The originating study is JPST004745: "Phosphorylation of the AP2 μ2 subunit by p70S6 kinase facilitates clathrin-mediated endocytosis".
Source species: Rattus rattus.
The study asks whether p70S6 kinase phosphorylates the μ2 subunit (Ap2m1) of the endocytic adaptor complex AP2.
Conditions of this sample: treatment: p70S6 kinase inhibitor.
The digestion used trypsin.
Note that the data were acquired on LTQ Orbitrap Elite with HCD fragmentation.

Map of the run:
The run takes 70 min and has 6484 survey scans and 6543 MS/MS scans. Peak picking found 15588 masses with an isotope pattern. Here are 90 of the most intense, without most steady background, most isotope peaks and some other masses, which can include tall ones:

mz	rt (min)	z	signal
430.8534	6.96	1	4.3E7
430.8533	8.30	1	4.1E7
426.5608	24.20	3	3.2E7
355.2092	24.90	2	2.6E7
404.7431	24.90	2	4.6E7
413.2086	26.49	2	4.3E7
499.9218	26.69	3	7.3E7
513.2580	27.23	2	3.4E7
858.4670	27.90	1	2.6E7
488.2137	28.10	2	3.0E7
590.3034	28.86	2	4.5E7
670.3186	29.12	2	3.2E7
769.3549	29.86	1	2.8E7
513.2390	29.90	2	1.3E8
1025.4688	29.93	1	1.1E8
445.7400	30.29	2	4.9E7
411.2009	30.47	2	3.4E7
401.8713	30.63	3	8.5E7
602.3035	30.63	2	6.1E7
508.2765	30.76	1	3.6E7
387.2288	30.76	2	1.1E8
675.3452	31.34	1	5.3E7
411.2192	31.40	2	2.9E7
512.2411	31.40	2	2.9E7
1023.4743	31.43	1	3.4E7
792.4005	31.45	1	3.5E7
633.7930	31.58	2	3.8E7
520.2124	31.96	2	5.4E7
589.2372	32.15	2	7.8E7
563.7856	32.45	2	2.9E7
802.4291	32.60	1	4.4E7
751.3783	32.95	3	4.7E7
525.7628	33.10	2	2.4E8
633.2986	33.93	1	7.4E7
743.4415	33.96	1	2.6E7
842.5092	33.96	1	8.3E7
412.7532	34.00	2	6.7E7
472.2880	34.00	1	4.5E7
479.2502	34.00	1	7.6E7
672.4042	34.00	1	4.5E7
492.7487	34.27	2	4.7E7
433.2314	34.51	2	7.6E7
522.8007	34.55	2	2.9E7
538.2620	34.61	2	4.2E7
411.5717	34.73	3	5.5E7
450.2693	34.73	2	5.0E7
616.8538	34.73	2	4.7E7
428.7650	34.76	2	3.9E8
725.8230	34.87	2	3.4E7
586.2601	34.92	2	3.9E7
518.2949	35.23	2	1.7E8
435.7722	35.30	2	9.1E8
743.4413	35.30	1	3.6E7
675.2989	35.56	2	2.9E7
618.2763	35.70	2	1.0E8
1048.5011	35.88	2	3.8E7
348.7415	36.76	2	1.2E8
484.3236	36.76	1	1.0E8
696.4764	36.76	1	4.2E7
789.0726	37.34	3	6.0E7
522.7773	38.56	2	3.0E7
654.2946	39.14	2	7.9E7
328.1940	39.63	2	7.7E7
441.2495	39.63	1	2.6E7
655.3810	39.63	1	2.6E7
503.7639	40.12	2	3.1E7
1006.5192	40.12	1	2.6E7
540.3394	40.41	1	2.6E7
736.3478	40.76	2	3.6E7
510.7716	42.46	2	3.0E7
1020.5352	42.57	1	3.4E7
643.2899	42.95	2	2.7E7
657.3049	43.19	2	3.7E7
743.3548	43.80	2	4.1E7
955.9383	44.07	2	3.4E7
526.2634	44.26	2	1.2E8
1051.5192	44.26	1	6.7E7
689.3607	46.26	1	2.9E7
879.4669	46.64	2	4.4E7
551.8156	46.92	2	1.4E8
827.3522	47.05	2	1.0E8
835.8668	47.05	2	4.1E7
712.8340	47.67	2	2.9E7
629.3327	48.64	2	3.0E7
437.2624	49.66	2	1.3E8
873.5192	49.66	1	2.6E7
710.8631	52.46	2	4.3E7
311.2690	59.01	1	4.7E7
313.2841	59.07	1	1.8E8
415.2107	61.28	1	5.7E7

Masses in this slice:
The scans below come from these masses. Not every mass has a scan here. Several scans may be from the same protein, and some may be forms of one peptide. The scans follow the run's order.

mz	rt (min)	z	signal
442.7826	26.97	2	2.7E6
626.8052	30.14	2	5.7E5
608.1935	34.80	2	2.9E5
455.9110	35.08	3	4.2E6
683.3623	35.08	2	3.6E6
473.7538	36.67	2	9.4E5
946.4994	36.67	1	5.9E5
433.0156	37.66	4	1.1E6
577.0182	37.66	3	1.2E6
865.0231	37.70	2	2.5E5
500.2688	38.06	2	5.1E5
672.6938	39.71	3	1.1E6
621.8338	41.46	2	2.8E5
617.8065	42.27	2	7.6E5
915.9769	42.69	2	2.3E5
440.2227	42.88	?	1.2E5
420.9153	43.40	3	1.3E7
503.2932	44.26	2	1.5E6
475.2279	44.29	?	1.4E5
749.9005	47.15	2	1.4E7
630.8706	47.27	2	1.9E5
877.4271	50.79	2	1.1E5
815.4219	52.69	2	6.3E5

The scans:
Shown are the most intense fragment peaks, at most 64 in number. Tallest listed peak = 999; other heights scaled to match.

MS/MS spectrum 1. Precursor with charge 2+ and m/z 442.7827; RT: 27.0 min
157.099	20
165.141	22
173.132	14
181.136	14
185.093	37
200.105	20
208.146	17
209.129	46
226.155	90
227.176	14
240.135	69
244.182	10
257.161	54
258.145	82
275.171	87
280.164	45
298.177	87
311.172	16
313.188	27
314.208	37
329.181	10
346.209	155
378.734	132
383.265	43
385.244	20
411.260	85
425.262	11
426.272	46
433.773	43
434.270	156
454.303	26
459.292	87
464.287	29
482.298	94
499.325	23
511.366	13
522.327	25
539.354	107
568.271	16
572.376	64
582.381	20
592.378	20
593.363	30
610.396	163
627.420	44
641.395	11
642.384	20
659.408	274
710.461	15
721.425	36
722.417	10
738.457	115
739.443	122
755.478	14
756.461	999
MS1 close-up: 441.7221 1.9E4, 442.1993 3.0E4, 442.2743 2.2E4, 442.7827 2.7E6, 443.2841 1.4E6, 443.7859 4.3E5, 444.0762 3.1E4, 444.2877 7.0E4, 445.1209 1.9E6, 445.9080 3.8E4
Proposed sequence: KPSLLAQK 0.99
Peak annotations: 185.093 -> int PS | 200.105 -> int AQ | 208.146 -> b2-H2O | 209.129 -> b2-NH3 | 226.155 -> b2 | 227.176 -> int LL | 257.161 -> y2-H2O | 258.145 -> y2-NH3 | 275.171 -> y2 | 280.164 -> int PSL-H2O | 298.177 -> int PSL | 313.188 -> b3 | 314.208 -> int SLL | 329.181 -> y3-NH3 | 346.209 -> y3 | 378.734 -> y7^2 | 385.244 -> int SLLA | 411.260 -> int PSLL | 426.272 -> b4 | 433.773 -> parent-H2O^2 | 434.270 -> parent-NH3^2 | 459.292 -> y4 | 482.298 -> int PSLLA | 522.327 -> b5-NH3 | 539.354 -> b5 | 572.376 -> y5 | 592.378 -> b6-H2O | 593.363 -> b6-NH3 | 610.396 -> b6 | 641.395 -> y6-H2O | 642.384 -> y6-NH3 | 659.408 -> y6 | 710.461 -> a7 | 721.425 -> b7-NH3 | 738.457 -> b7 | 756.461 -> y7

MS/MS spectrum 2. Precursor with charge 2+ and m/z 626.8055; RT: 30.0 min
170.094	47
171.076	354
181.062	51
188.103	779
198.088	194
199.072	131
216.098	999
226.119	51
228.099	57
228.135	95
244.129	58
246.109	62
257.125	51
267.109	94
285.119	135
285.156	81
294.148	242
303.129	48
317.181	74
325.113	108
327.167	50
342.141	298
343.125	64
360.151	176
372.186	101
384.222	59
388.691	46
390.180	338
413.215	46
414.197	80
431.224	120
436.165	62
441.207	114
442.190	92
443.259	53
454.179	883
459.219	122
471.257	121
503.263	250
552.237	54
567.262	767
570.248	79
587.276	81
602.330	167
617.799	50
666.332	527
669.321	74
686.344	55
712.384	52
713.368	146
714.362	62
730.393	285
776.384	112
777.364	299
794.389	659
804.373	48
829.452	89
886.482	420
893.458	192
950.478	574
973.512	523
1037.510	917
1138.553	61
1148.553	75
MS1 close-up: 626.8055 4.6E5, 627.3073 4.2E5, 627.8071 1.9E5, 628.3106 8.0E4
Proposed sequence: NTSGVQVIC(cam)M(ox)K 0.99
Peak annotations: 188.103 -> a2 | 198.088 -> b2-H2O | 199.072 -> b2-NH3 | 216.098 -> b2 | 226.119 -> int SGV-H2O | 228.099 -> int TSG-H2O | 228.135 -> int VQ | 244.129 -> int SGV | 246.109 -> int TSG | 285.119 -> b3-H2O | 285.156 -> int GVQ | 294.148 -> y2 | 303.129 -> b3 | 342.141 -> b4-H2O | 343.125 -> b4-NH3 | 360.151 -> b4 | 372.186 -> int SGVQ | 384.222 -> int GVQV | 390.180 -> y3-CH4SO | 431.224 -> a5 | 436.165 -> y3-H2O | 441.207 -> b5-H2O | 442.190 -> b5-NH3 | 454.179 -> y3 | 459.219 -> b5 | 503.263 -> y4-CH4SO | 567.262 -> y4 | 570.248 -> b6-NH3 | 587.276 -> b6 | 602.330 -> y5-CH4SO | 617.799 -> parent-H2O^2 | 666.332 -> y5 | 669.321 -> b7-NH3 | 686.344 -> b7 | 730.393 -> y6-CH4SO | 777.364 -> y6-NH3 | 794.389 -> y6 | 886.482 -> y8-CH4SO | 893.458 -> y7 | 950.478 -> y8 | 973.512 -> y9-CH4SO | 1037.510 -> y9 | 1138.553 -> y10

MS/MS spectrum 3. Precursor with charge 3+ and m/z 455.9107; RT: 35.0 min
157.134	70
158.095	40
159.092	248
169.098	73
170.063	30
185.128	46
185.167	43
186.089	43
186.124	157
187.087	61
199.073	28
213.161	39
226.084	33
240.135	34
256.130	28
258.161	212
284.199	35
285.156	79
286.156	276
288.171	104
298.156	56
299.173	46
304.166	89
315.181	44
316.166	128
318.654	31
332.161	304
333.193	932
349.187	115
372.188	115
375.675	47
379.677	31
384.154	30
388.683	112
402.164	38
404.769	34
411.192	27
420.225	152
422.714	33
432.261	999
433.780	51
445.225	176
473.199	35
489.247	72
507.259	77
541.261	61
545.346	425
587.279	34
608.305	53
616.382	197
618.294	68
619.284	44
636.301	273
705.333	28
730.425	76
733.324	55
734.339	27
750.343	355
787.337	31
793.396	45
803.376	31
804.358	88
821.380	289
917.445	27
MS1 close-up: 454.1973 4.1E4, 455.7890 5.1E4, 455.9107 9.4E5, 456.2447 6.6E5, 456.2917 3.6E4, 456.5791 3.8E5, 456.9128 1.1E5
Proposed sequence: (cam)-YKASENAIVWK 0.35; else YK(cam)ASENAIVWK 0.35
The site of the modification is ambiguous.
Peak annotations (top candidate): 157.134 -> int AI-CO | 158.095 -> int NA-CO | 159.092 -> immonium W | 185.128 -> int AI | 185.167 -> int IV-CO | 186.089 -> int NA | 213.161 -> int IV | 258.161 -> int VW-CO | 284.199 -> int AIV | 286.156 -> int VW | 299.173 -> int NAI | 315.181 -> y2-H2O | 316.166 -> y2-NH3 | 318.654 -> b5^2 | 332.161 -> b2-NH3 | 333.193 -> y2 | 349.187 -> b2 | 375.675 -> b6^2 | 402.164 -> int ASEN | 411.192 -> b7^2 | 420.225 -> b3 | 432.261 -> y3 | 489.247 -> b4-H2O | 507.259 -> b4 | 545.346 -> y4 | 608.305 -> a5 | 616.382 -> y5 | 618.294 -> b5-H2O | 636.301 -> b5 | 730.425 -> y6 | 733.324 -> b6-NH3 | 750.343 -> b6 | 803.376 -> b7-H2O | 804.358 -> b7-NH3 | 821.380 -> b7 | 917.445 -> b8-NH3

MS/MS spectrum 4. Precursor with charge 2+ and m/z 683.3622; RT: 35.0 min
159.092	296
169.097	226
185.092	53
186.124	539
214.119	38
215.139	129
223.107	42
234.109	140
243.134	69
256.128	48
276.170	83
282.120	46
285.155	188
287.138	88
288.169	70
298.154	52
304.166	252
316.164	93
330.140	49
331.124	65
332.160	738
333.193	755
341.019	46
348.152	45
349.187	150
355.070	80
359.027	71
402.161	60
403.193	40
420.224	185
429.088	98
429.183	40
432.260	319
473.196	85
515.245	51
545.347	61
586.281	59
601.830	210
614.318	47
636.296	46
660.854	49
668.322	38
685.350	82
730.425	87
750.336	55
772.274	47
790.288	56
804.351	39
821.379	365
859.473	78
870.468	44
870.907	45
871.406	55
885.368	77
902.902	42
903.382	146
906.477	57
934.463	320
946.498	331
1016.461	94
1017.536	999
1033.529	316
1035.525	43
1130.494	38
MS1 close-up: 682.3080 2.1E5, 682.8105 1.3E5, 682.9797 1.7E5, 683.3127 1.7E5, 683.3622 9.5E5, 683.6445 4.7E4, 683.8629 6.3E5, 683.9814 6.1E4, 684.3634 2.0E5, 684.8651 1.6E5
Proposed sequence: YK(cam)ASENAIVWK 0.85
Peak annotations: 159.092 -> immonium W | 316.164 -> y2-NH3 | 331.124 -> int SEN | 332.160 -> b2-NH3 | 333.193 -> y2 | 349.187 -> b2 | 402.161 -> int ASEN | 403.193 -> b3-NH3 | 420.224 -> b3 | 432.260 -> y3 | 545.347 -> y4 | 601.830 -> y10^2 | 636.296 -> b5 | 730.425 -> y6 | 750.336 -> b6 | 804.351 -> b7-NH3 | 821.379 -> b7 | 859.473 -> y7 | 934.463 -> b8 | 946.498 -> y8 | 1017.536 -> y9 | 1033.529 -> b9

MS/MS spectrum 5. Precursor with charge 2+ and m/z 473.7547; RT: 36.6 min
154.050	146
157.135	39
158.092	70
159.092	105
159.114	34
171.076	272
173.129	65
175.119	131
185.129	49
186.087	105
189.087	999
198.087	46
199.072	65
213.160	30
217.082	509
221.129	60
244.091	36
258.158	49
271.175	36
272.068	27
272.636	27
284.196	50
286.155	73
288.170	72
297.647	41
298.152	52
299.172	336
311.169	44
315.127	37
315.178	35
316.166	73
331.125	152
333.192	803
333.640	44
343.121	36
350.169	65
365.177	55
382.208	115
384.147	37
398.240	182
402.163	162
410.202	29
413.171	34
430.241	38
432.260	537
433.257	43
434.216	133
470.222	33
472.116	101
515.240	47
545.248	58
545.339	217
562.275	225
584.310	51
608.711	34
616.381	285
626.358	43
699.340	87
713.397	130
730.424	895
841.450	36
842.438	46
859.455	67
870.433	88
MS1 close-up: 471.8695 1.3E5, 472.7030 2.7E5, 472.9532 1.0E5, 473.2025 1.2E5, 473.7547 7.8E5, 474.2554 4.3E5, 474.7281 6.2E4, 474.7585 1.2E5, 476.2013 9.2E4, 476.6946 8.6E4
Compared with scan 4, the neutral mass is about 419.22 Da lighter. Recurring here: that scan's y2, y3, y4 and y6. Shifted by that mass: that scan's b5 to 217.082 (b2 here), b6 to 331.125 (b3 here), b7 to 402.163 (b4 here), b8 to 515.240 (b5 here).
Proposed sequence: SENAIVWK 0.99
Peak annotations: 157.135 -> int AI-CO | 158.092 -> int NA-CO | 159.092 -> immonium W | 185.129 -> int AI | 186.087 -> int NA | 189.087 -> a2 | 199.072 -> b2-H2O | 213.160 -> int IV | 217.082 -> b2 | 244.091 -> int EN | 258.158 -> int VW-CO | 284.196 -> int AIV | 286.155 -> int VW | 299.172 -> int NAI | 315.127 -> int ENA | 316.166 -> y2-NH3 | 331.125 -> b3 | 333.192 -> y2 | 384.147 -> b4-H2O | 398.240 -> int NAIV | 402.163 -> b4 | 430.241 -> y7^2 | 432.260 -> y3 | 515.240 -> b5 | 545.339 -> y4 | 616.381 -> y5 | 713.397 -> y6-NH3 | 730.424 -> y6 | 841.450 -> y7-H2O | 842.438 -> y7-NH3

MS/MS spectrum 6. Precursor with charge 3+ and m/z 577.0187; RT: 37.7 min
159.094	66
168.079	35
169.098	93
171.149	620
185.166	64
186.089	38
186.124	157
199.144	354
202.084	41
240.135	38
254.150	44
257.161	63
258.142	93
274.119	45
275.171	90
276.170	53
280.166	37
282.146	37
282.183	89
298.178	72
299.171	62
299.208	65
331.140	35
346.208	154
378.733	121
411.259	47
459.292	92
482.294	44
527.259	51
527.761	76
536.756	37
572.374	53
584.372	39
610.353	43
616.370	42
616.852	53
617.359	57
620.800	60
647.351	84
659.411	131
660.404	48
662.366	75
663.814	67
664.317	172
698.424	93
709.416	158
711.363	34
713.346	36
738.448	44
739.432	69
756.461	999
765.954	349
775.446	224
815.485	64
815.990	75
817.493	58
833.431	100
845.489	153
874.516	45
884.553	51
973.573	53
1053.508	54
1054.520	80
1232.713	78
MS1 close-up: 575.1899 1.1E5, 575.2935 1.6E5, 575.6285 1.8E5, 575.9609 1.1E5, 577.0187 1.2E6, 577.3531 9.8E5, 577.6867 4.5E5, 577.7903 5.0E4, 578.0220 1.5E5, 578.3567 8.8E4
Relative to scan 1, this peptide measures about 844.48 Da heavier. The peaks in common include scan 1's y2, y3, y4, y5, y6, y7 and y7^2.
Proposed sequence: VVIK(cam)SNFKPSLLAQK 0.90
Peak annotations: 171.149 -> a2 | 199.144 -> b2 | 202.084 -> int SN | 257.161 -> y2-H2O | 258.142 -> y2-NH3 | 275.171 -> y2 | 276.170 -> int FK | 280.166 -> int PSL-H2O | 298.178 -> int PSL | 299.208 -> int IK(cam) | 346.208 -> y3 | 378.733 -> y7^2 | 411.259 -> int PSLL | 459.292 -> y4 | 482.294 -> int PSLLA | 572.374 -> y5 | 584.372 -> b5 | 610.353 -> int PSLLAQ | 616.852 -> y11^2 | 659.411 -> y6 | 698.424 -> b6 | 709.416 -> y12^2 | 738.448 -> y7-H2O | 739.432 -> y7-NH3 | 756.461 -> y7 | 765.954 -> y13^2 | 815.485 -> y14^2 | 815.990 -> y14^2 isotope | 817.493 -> a7 | 845.489 -> b7 | 884.553 -> y8 | 973.573 -> b8 | 1232.713 -> y11

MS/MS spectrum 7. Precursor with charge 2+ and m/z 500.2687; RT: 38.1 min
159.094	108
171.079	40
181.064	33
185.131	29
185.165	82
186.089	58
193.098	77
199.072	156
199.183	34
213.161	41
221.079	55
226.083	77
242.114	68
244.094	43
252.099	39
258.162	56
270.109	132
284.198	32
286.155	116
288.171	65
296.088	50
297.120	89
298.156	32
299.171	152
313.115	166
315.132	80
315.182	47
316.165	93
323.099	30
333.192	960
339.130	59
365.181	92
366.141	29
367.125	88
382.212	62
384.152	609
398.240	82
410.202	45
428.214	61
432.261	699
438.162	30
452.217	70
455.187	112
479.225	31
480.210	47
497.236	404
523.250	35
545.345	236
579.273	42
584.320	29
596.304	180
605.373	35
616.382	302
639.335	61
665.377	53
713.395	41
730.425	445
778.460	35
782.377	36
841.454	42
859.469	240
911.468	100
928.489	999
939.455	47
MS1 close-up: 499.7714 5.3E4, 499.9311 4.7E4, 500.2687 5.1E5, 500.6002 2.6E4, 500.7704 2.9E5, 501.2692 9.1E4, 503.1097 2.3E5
Relative to scan 5, this peptide measures about 53.03 Da heavier. Recurring here: scan 5's y2, y3, y4, y5 and y6. Shifted by that mass: that scan's b2 to 270.109 (b3 here), b3 to 384.152 (b4 here), b4 to 455.187 (b5 here).
Proposed sequence: AS(-h2o)ENAIVWK 0.90
Peak annotations: 159.094 -> immonium W | 185.165 -> int IV-CO | 186.089 -> int NA | 199.072 -> int S(-h2o)E | 213.161 -> int IV | 226.083 -> int EN-H2O | 242.114 -> a3 | 244.094 -> int EN | 252.099 -> b3-H2O | 258.162 -> int VW-CO | 270.109 -> b3 | 284.198 -> int AIV | 286.155 -> int VW | 297.120 -> int ENA-H2O | 299.171 -> int NAI | 313.115 -> int S(-h2o)EN | 315.132 -> int ENA | 315.182 -> y2-H2O | 316.165 -> y2-NH3 | 333.192 -> y2 | 366.141 -> b4-H2O | 367.125 -> b4-NH3 | 384.152 -> b4 | 398.240 -> int NAIV | 428.214 -> int ENAI | 432.261 -> y3 | 438.162 -> b5-NH3 | 455.187 -> b5 | 545.345 -> y4 | 616.382 -> y5 | 713.395 -> y6-NH3 | 730.425 -> y6 | 841.454 -> y7-H2O | 859.469 -> y7 | 911.468 -> y8-NH3 | 928.489 -> y8

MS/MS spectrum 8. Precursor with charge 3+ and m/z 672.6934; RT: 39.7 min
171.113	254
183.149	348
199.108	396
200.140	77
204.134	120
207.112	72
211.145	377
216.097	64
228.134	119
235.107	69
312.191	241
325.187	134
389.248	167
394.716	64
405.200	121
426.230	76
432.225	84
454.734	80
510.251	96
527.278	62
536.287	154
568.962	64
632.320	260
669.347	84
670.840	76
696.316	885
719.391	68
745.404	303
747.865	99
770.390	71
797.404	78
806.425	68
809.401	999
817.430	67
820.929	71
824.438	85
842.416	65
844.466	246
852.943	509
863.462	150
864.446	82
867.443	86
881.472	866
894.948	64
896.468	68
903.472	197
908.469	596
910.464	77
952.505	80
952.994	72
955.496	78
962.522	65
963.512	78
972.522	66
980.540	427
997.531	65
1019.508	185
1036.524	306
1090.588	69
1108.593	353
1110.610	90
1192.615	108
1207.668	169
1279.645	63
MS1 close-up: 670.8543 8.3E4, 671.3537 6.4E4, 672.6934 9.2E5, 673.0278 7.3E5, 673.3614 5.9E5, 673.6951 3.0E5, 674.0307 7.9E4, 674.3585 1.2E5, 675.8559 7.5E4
Proposed sequence: IPTPLNTSGVQVIC(cam)M(ox)K(cam)GK 0.65; else IPTPLNTSGVQVIC(cam)M(ox)KGK(cam) 0.10
The site of the modification is ambiguous.
Peak annotations (top candidate): 171.113 -> int PT-CO | 183.149 -> a2 | 199.108 -> int PT | 200.140 -> int LN-CO | 204.134 -> y2 | 211.145 -> b2 | 216.097 -> int NT | 228.134 -> int LN | 312.191 -> b3 | 325.187 -> int PLN | 389.248 -> y3 | 405.200 -> y6^2 | 454.734 -> y7^2 | 510.251 -> y8-NH3^2 | 536.287 -> y4 | 568.962 -> y15^3 | 632.320 -> y5-CH4SO | 696.316 -> y5 | 745.404 -> y6-CH4SO | 747.865 -> y13^2 | 809.401 -> y6 | 824.438 -> b8 | 844.466 -> y7-CH4SO | 852.943 -> y15^2 | 863.462 -> b9-H2O | 864.446 -> b9-NH3 | 881.472 -> b9 | 894.948 -> y16-NH3^2 | 903.472 -> y16^2 | 908.469 -> y7 | 962.522 -> b10-H2O | 963.512 -> b10-NH3 | 972.522 -> y8-CH4SO | 980.540 -> b10 | 1019.508 -> y8-NH3 | 1036.524 -> y8 | 1090.588 -> b11-H2O | 1108.593 -> b11 | 1192.615 -> y10 | 1207.668 -> b12 | 1279.645 -> y11

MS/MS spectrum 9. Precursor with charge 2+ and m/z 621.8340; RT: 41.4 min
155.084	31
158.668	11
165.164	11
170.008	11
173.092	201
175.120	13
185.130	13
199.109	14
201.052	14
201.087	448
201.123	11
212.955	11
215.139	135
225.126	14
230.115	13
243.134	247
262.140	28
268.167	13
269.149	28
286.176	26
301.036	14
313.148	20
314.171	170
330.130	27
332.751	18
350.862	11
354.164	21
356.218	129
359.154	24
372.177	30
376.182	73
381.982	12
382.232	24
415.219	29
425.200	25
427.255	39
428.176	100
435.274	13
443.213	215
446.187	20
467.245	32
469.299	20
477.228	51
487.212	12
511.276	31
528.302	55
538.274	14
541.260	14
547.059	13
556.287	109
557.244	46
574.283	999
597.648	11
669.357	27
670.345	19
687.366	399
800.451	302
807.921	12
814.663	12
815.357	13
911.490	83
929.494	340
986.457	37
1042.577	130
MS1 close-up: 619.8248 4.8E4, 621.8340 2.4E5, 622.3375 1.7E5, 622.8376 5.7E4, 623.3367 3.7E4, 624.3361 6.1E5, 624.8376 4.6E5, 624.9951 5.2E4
Proposed sequence: AEIELLPTNDK 0.99
Peak annotations: 173.092 -> a2 | 199.109 -> int PT | 201.087 -> b2 | 215.139 -> int EI-CO | 243.134 -> int EI | 262.140 -> y2 | 286.176 -> a3 | 313.148 -> int PTN | 314.171 -> b3 | 354.164 -> int EIE-H2O | 356.218 -> int IEL | 359.154 -> y3-NH3 | 372.177 -> int EIE | 376.182 -> y3 | 415.219 -> a4 | 425.200 -> b4-H2O | 428.176 -> int PTND | 443.213 -> b4 | 469.299 -> int IELL | 477.228 -> y4 | 574.283 -> y5 | 669.357 -> y6-H2O | 670.345 -> y6-NH3 | 687.366 -> y6 | 800.451 -> y7 | 911.490 -> y8-H2O | 929.494 -> y8 | 1042.577 -> y9

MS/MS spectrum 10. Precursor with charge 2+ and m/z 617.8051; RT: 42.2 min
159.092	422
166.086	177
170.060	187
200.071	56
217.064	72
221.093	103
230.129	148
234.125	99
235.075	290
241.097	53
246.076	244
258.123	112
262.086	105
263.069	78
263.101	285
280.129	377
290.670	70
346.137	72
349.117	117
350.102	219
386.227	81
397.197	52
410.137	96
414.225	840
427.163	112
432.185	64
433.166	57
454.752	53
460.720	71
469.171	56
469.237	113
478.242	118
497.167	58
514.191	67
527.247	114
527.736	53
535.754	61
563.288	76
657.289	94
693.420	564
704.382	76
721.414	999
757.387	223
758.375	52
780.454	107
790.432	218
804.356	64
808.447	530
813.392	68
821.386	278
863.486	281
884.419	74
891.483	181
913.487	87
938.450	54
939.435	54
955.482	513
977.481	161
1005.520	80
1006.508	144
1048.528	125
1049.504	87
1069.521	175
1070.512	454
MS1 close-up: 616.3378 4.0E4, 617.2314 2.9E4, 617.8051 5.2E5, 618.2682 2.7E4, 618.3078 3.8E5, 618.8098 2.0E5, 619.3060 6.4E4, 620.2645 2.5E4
Proposed sequence: WARPPISM(ox)NF 0.99
Peak annotations: 159.092 -> immonium W | 166.086 -> y1 | 217.064 -> int SM(ox)-H2O | 230.129 -> a2 | 235.075 -> int SM(ox) | 258.123 -> b2 | 262.086 -> int M(ox)N | 263.101 -> y2-NH3 | 280.129 -> y2 | 349.117 -> int SM(ox)N | 386.227 -> a3 | 397.197 -> b3-NH3 | 410.137 -> y3-NH3 | 414.225 -> b3 | 427.163 -> y3 | 469.237 -> b8-H2O^2 | 478.242 -> b8^2 | 497.167 -> y4-NH3 | 514.191 -> y4 | 693.420 -> a6 | 704.382 -> b6-NH3 | 721.414 -> b6 | 757.387 -> y7-CH4SO | 780.454 -> a7 | 790.432 -> b7-H2O | 804.356 -> y7-NH3 | 808.447 -> b7 | 821.386 -> y7 | 891.483 -> b8-CH4SO | 913.487 -> y8-CH4SO | 938.450 -> b8-NH3 | 955.482 -> b8 | 977.481 -> y8 | 1005.520 -> b9-CH4SO | 1048.528 -> y9 | 1069.521 -> b9

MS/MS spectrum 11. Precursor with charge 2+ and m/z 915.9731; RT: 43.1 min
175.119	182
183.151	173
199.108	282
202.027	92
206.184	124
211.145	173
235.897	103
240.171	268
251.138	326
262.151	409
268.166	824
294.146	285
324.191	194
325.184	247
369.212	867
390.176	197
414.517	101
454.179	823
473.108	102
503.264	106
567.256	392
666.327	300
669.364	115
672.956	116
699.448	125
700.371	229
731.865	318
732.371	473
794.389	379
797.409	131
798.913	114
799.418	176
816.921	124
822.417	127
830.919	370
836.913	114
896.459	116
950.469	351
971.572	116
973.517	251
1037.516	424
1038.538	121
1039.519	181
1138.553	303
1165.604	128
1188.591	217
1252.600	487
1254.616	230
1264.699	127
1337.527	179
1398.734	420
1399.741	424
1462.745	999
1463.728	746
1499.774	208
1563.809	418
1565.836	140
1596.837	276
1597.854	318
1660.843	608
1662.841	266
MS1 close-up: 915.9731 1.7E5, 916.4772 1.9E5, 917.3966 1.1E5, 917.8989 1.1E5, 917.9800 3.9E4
Relative to scan 2, this peptide measures about 578.34 Da heavier. The peaks in common include that scan's y2, y3, y4, y5, y6, y8, y9 and y10. Shifted by that mass: that scan's b6 to 1165.604 (b11 here), b7 to 1264.699 (b12 here).
Proposed sequence: (cam)-IPTPLNTSGVQVIC(cam)M(ox)K 0.75
Peak annotations: 183.151 -> int PL-CO | 199.108 -> int PT | 211.145 -> int PL | 240.171 -> a2 | 268.166 -> b2 | 294.146 -> y2 | 325.184 -> int PLN | 369.212 -> b3 | 454.179 -> y3 | 503.264 -> y4-CH4SO | 567.256 -> y4 | 666.327 -> y5 | 731.865 -> y13^2 | 732.371 -> y13^2 isotope | 794.389 -> y6 | 822.417 -> y15-NH3^2 | 830.919 -> y15^2 | 950.469 -> y8 | 973.517 -> y9-CH4SO | 1037.516 -> y9 | 1138.553 -> y10 | 1165.604 -> b11 | 1252.600 -> y11 | 1264.699 -> b12 | 1398.734 -> y13-CH4SO | 1399.741 -> y13-CH4SO isotope | 1462.745 -> y13 | 1563.809 -> y14 | 1596.837 -> y15-CH4SO | 1660.843 -> y15

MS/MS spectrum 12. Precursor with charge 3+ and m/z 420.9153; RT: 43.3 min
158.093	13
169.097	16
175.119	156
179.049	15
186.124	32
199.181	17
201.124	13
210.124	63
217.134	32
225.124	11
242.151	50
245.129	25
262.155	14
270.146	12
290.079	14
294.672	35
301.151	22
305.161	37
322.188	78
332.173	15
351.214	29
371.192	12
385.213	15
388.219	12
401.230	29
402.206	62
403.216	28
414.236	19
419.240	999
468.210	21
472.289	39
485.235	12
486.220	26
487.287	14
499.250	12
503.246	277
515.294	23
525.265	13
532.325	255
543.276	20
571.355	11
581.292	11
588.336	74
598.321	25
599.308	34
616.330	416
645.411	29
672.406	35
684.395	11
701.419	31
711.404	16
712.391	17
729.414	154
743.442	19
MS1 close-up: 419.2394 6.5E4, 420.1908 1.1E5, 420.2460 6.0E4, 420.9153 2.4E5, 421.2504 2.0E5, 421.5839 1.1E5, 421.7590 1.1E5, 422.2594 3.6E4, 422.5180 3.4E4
Proposed sequence: (cam)-TTKDIILPFR 0.65; else TTK(cam)DIILPFR 0.10
The site of the modification is ambiguous.
Peak annotations (top candidate): 158.093 -> y1-NH3 | 175.119 -> y1 | 210.124 -> y3^2 | 217.134 -> int PF-CO | 245.129 -> int PF | 305.161 -> y2-NH3 | 322.188 -> y2 | 371.192 -> b3-NH3 | 388.219 -> b3 | 401.230 -> y3-H2O | 419.240 -> y3 | 485.235 -> b4-H2O | 486.220 -> b4-NH3 | 503.246 -> b4 | 515.294 -> y4-NH3 | 532.325 -> y4 | 588.336 -> a5 | 598.321 -> b5-H2O | 599.308 -> b5-NH3 | 616.330 -> b5 | 645.411 -> y5 | 701.419 -> a6 | 711.404 -> b6-H2O | 712.391 -> b6-NH3 | 729.414 -> b6

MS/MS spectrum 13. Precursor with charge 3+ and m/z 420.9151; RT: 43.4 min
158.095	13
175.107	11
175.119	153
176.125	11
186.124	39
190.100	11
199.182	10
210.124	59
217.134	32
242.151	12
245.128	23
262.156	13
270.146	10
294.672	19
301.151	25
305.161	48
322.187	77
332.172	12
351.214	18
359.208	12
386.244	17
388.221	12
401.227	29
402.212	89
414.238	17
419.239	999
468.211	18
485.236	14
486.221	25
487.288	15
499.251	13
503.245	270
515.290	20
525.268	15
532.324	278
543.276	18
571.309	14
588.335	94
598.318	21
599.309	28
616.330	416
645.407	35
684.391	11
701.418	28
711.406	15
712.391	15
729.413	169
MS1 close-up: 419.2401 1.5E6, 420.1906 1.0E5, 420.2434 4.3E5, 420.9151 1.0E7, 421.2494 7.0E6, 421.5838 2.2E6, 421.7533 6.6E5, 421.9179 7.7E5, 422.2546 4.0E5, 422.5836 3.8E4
Proposed sequence: (cam)-TTKDIILPFR 0.65; else TTK(cam)DIILPFR 0.10
The site of the modification is ambiguous.
Peak annotations (top candidate): 175.119 -> y1 | 176.125 -> y1 isotope | 210.124 -> y3^2 | 217.134 -> int PF-CO | 245.128 -> int PF | 305.161 -> y2-NH3 | 322.187 -> y2 | 388.221 -> b3 | 401.227 -> y3-H2O | 402.212 -> y3-NH3 | 419.239 -> y3 | 485.236 -> b4-H2O | 486.221 -> b4-NH3 | 503.245 -> b4 | 532.324 -> y4 | 588.335 -> a5 | 598.318 -> b5-H2O | 599.309 -> b5-NH3 | 616.330 -> b5 | 645.407 -> y5 | 701.418 -> a6 | 711.406 -> b6-H2O | 712.391 -> b6-NH3 | 729.413 -> b6

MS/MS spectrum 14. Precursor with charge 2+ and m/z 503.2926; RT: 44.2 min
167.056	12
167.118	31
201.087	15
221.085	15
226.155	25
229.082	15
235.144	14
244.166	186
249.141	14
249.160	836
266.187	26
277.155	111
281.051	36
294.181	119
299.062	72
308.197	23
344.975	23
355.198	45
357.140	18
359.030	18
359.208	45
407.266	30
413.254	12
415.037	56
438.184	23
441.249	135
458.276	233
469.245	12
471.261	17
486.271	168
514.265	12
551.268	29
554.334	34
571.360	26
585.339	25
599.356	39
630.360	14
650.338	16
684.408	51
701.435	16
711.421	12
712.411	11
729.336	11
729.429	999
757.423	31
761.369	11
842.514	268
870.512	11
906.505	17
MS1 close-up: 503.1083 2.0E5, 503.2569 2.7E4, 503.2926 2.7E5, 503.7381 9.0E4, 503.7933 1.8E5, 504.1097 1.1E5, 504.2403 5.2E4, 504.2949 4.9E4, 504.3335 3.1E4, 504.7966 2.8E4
Proposed sequence: YLKVFE(-h2o)PK 0.80
Peak annotations: 226.155 -> y2-H2O | 244.166 -> y2 | 249.160 -> a2 | 277.155 -> b2 | 355.198 -> y3 | 486.271 -> int KVFE(-h2o) | 711.421 -> y6-H2O | 729.429 -> y6 | 842.514 -> y7

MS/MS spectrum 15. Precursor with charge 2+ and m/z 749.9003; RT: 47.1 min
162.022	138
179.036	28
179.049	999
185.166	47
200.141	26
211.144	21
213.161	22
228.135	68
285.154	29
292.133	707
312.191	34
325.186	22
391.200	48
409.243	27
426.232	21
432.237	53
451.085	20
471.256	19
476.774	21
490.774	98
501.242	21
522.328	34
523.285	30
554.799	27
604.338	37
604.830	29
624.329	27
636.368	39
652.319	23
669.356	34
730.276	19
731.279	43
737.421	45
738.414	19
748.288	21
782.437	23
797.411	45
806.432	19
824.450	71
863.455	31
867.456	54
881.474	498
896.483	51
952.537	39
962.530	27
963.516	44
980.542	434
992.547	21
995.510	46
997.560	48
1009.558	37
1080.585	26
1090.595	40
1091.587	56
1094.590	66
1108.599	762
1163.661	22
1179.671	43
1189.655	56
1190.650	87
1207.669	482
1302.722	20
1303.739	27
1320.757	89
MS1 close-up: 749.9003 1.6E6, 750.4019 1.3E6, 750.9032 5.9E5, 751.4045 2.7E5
Proposed sequence: IPTPLNTSGVQVIC(cam) 0.95
Peak annotations: 179.049 -> y1 | 185.166 -> int VI-CO | 200.141 -> int LN-CO | 211.144 -> b2 | 213.161 -> int VI | 228.135 -> int LN | 285.154 -> int GVQ | 292.133 -> y2 | 312.191 -> b3 | 325.186 -> int PLN | 391.200 -> y3 | 409.243 -> b4 | 426.232 -> int TPLN | 522.328 -> b5 | 523.285 -> int PTPLN | 636.368 -> b6 | 737.421 -> b7 | 806.432 -> b8-H2O | 824.450 -> b8 | 863.455 -> b9-H2O | 881.474 -> b9 | 962.530 -> b10-H2O | 963.516 -> b10-NH3 | 980.542 -> b10 | 1090.595 -> b11-H2O | 1108.599 -> b11 | 1179.671 -> a12 | 1189.655 -> b12-H2O | 1190.650 -> b12-NH3 | 1207.669 -> b12 | 1303.739 -> b13-NH3 | 1320.757 -> b13

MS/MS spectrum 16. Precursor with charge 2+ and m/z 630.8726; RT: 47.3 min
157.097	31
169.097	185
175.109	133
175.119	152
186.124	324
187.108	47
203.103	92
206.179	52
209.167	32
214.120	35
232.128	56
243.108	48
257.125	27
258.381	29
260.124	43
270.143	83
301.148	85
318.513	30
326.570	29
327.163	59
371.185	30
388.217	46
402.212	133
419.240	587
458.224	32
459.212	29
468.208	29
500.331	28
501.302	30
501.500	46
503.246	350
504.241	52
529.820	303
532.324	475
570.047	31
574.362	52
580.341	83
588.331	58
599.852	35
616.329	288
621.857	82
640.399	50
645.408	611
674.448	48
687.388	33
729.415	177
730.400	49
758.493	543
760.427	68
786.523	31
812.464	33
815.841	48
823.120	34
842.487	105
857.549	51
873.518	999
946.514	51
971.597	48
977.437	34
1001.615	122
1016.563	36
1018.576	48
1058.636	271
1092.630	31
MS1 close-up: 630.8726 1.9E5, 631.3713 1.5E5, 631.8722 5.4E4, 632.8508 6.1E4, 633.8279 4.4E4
Proposed sequence: unknown

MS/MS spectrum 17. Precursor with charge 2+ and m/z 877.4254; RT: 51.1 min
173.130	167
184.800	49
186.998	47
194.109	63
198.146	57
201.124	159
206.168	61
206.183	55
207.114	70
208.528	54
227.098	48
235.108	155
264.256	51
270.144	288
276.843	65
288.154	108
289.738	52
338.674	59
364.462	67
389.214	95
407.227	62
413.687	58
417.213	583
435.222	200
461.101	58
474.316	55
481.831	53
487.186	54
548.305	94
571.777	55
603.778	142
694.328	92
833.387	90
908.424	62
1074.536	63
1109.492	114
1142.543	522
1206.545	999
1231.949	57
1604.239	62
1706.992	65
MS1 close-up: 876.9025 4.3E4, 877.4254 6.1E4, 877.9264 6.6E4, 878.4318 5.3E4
Proposed sequence: SISFIPPDGEFELM(ox)R 0.35
Peak annotations: 173.130 -> a2 | 201.124 -> b2 | 207.114 -> int SF-CO | 235.108 -> int SF | 270.144 -> b3-H2O | 288.154 -> b3 | 407.227 -> a4 | 417.213 -> b4-H2O | 435.222 -> b4 | 548.305 -> b5 | 571.777 -> y10-CH4SO^2 | 603.778 -> y10^2 | 694.328 -> y5-NH3 | 1109.492 -> y9 | 1142.543 -> y10-CH4SO | 1206.545 -> y10

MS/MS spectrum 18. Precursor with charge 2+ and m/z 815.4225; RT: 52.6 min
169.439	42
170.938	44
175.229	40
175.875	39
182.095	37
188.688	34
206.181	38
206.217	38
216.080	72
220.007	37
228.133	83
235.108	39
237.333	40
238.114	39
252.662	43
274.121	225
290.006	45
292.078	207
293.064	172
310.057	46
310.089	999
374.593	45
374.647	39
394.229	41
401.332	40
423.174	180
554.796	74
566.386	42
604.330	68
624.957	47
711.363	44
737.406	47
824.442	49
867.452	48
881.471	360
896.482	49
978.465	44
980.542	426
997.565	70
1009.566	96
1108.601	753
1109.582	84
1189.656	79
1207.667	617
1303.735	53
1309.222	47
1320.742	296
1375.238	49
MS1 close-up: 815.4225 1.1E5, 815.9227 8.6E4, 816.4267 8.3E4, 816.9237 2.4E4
Compared with scan 15, this peptide measures about 131.04 Da heavier. Shared peaks include scan 15's b8, b9, b10, b11, b12 and b13. Shifted by that mass: that scan's y1 to 310.089 (y2 here), y2 to 423.174 (y3 here).
Proposed sequence: IPTPLNTSGVQVIC(cam)M 0.99
Peak annotations: 228.133 -> int LN | 274.121 -> int IC(cam) | 292.078 -> y2-H2O | 310.089 -> y2 | 423.174 -> y3 | 824.442 -> b8 | 881.471 -> b9 | 980.542 -> b10 | 1108.601 -> b11 | 1189.656 -> b12-H2O | 1207.667 -> b12 | 1303.735 -> b13-NH3 | 1320.742 -> b13

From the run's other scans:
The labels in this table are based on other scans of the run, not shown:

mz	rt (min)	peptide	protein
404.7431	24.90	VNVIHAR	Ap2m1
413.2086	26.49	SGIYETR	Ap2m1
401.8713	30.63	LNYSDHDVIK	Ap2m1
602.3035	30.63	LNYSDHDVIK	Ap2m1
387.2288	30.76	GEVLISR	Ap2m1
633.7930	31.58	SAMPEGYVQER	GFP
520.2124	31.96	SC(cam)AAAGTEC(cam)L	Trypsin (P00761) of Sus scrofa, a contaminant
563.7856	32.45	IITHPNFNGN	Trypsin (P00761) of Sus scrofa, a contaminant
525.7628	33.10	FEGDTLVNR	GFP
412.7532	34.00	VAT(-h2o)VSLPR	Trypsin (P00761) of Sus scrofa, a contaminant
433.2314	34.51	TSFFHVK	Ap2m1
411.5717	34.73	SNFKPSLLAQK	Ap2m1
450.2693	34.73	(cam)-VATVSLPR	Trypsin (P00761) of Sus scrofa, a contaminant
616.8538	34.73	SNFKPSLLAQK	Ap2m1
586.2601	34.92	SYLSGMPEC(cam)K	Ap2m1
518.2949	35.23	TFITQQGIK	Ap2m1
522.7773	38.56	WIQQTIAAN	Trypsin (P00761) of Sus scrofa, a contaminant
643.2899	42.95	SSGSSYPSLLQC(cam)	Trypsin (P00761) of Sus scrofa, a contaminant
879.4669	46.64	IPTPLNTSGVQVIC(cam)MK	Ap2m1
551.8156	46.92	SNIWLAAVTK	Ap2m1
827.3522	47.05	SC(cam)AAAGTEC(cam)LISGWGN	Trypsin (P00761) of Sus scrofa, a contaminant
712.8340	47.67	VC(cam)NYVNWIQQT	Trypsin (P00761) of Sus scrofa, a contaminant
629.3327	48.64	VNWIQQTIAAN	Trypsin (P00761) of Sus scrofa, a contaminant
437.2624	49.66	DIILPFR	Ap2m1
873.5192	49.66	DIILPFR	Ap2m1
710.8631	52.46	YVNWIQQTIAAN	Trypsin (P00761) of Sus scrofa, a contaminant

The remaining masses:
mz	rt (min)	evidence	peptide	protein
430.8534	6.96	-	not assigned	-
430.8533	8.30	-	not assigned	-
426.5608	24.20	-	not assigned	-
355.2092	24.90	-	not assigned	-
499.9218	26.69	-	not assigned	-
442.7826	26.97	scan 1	KPSLLAQK	Ap2m1
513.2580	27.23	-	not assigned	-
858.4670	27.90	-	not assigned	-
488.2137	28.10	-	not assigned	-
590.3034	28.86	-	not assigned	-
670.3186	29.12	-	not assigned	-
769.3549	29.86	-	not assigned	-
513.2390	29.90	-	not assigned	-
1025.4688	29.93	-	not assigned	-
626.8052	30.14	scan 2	NTSGVQVIC(cam)M(ox)K	Ap2m1
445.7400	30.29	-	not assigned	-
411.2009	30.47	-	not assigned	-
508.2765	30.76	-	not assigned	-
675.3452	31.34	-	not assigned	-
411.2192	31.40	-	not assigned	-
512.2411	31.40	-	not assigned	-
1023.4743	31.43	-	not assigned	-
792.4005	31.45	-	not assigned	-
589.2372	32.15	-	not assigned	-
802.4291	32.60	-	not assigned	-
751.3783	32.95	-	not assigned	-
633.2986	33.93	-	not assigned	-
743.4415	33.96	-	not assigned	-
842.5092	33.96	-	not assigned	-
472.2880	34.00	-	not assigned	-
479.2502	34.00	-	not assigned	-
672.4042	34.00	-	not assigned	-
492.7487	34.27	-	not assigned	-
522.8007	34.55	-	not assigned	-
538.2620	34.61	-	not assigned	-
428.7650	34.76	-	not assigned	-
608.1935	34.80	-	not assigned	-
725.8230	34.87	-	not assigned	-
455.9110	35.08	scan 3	(cam)-YKASENAIVWK (only a guess)	Ap2m1, if the peptide is right
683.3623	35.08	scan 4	YK(cam)ASENAIVWK	Ap2m1
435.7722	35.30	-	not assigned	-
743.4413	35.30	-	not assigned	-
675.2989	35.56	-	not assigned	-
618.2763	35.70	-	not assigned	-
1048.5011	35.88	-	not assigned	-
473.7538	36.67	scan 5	SENAIVWK	Ap2m1
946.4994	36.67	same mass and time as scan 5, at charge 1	SENAIVWK	Ap2m1
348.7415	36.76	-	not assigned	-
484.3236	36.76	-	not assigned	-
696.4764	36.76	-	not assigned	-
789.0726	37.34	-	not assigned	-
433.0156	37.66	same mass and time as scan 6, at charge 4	VVIK(cam)SNFKPSLLAQK	Ap2m1
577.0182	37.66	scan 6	VVIK(cam)SNFKPSLLAQK	Ap2m1
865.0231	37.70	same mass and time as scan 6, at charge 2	VVIK(cam)SNFKPSLLAQK	Ap2m1
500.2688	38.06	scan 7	AS(-h2o)ENAIVWK	Ap2m1
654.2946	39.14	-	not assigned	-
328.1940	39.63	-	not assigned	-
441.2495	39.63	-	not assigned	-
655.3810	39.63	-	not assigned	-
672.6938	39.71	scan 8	IPTPLNTSGVQVIC(cam)M(ox)K(cam)GK (uncertain)	Ap2m1, if the peptide is right
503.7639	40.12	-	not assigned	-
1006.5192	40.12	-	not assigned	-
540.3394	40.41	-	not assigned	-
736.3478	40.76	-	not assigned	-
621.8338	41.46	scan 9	AEIELLPTNDK	Ap2m1
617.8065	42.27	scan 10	WARPPISM(ox)NF	Ap2m1
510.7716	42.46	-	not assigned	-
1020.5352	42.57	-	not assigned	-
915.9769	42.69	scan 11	(cam)-IPTPLNTSGVQVIC(cam)M(ox)K (uncertain)	Ap2m1, if the peptide is right
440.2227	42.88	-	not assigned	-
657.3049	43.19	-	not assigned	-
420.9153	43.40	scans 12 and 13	(cam)-TTKDIILPFR (uncertain)	Ap2m1, if the peptide is right
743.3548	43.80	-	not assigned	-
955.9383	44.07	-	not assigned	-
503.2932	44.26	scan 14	YLKVFE(-h2o)PK (uncertain)	Ap2m1, if the peptide is right
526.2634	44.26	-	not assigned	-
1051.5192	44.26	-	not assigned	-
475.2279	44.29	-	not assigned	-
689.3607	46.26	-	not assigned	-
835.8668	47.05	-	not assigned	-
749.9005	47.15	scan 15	IPTPLNTSGVQVIC(cam)	Ap2m1
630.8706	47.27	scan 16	not assigned	-
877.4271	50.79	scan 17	SISFIPPDGEFELM(ox)R (only a guess)	Ap2m1, if the peptide is right
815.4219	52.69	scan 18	IPTPLNTSGVQVIC(cam)M	Ap2m1
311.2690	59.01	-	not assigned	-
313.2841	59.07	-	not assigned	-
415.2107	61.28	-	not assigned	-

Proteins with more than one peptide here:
- Scans 1, 2, 4, 5, 6, 7, 9, 10, 15 and 18: 10 peptides of AP-2 complex subunit mu (Ap2m1, P84092, Rattus norvegicus). These scans cover residues 305-319, 324-339, 344-354, 368-378 and 381-390 of its 435 residues. Scans 3, 8, 11, 12, 13, 14 and 17 may belong here too.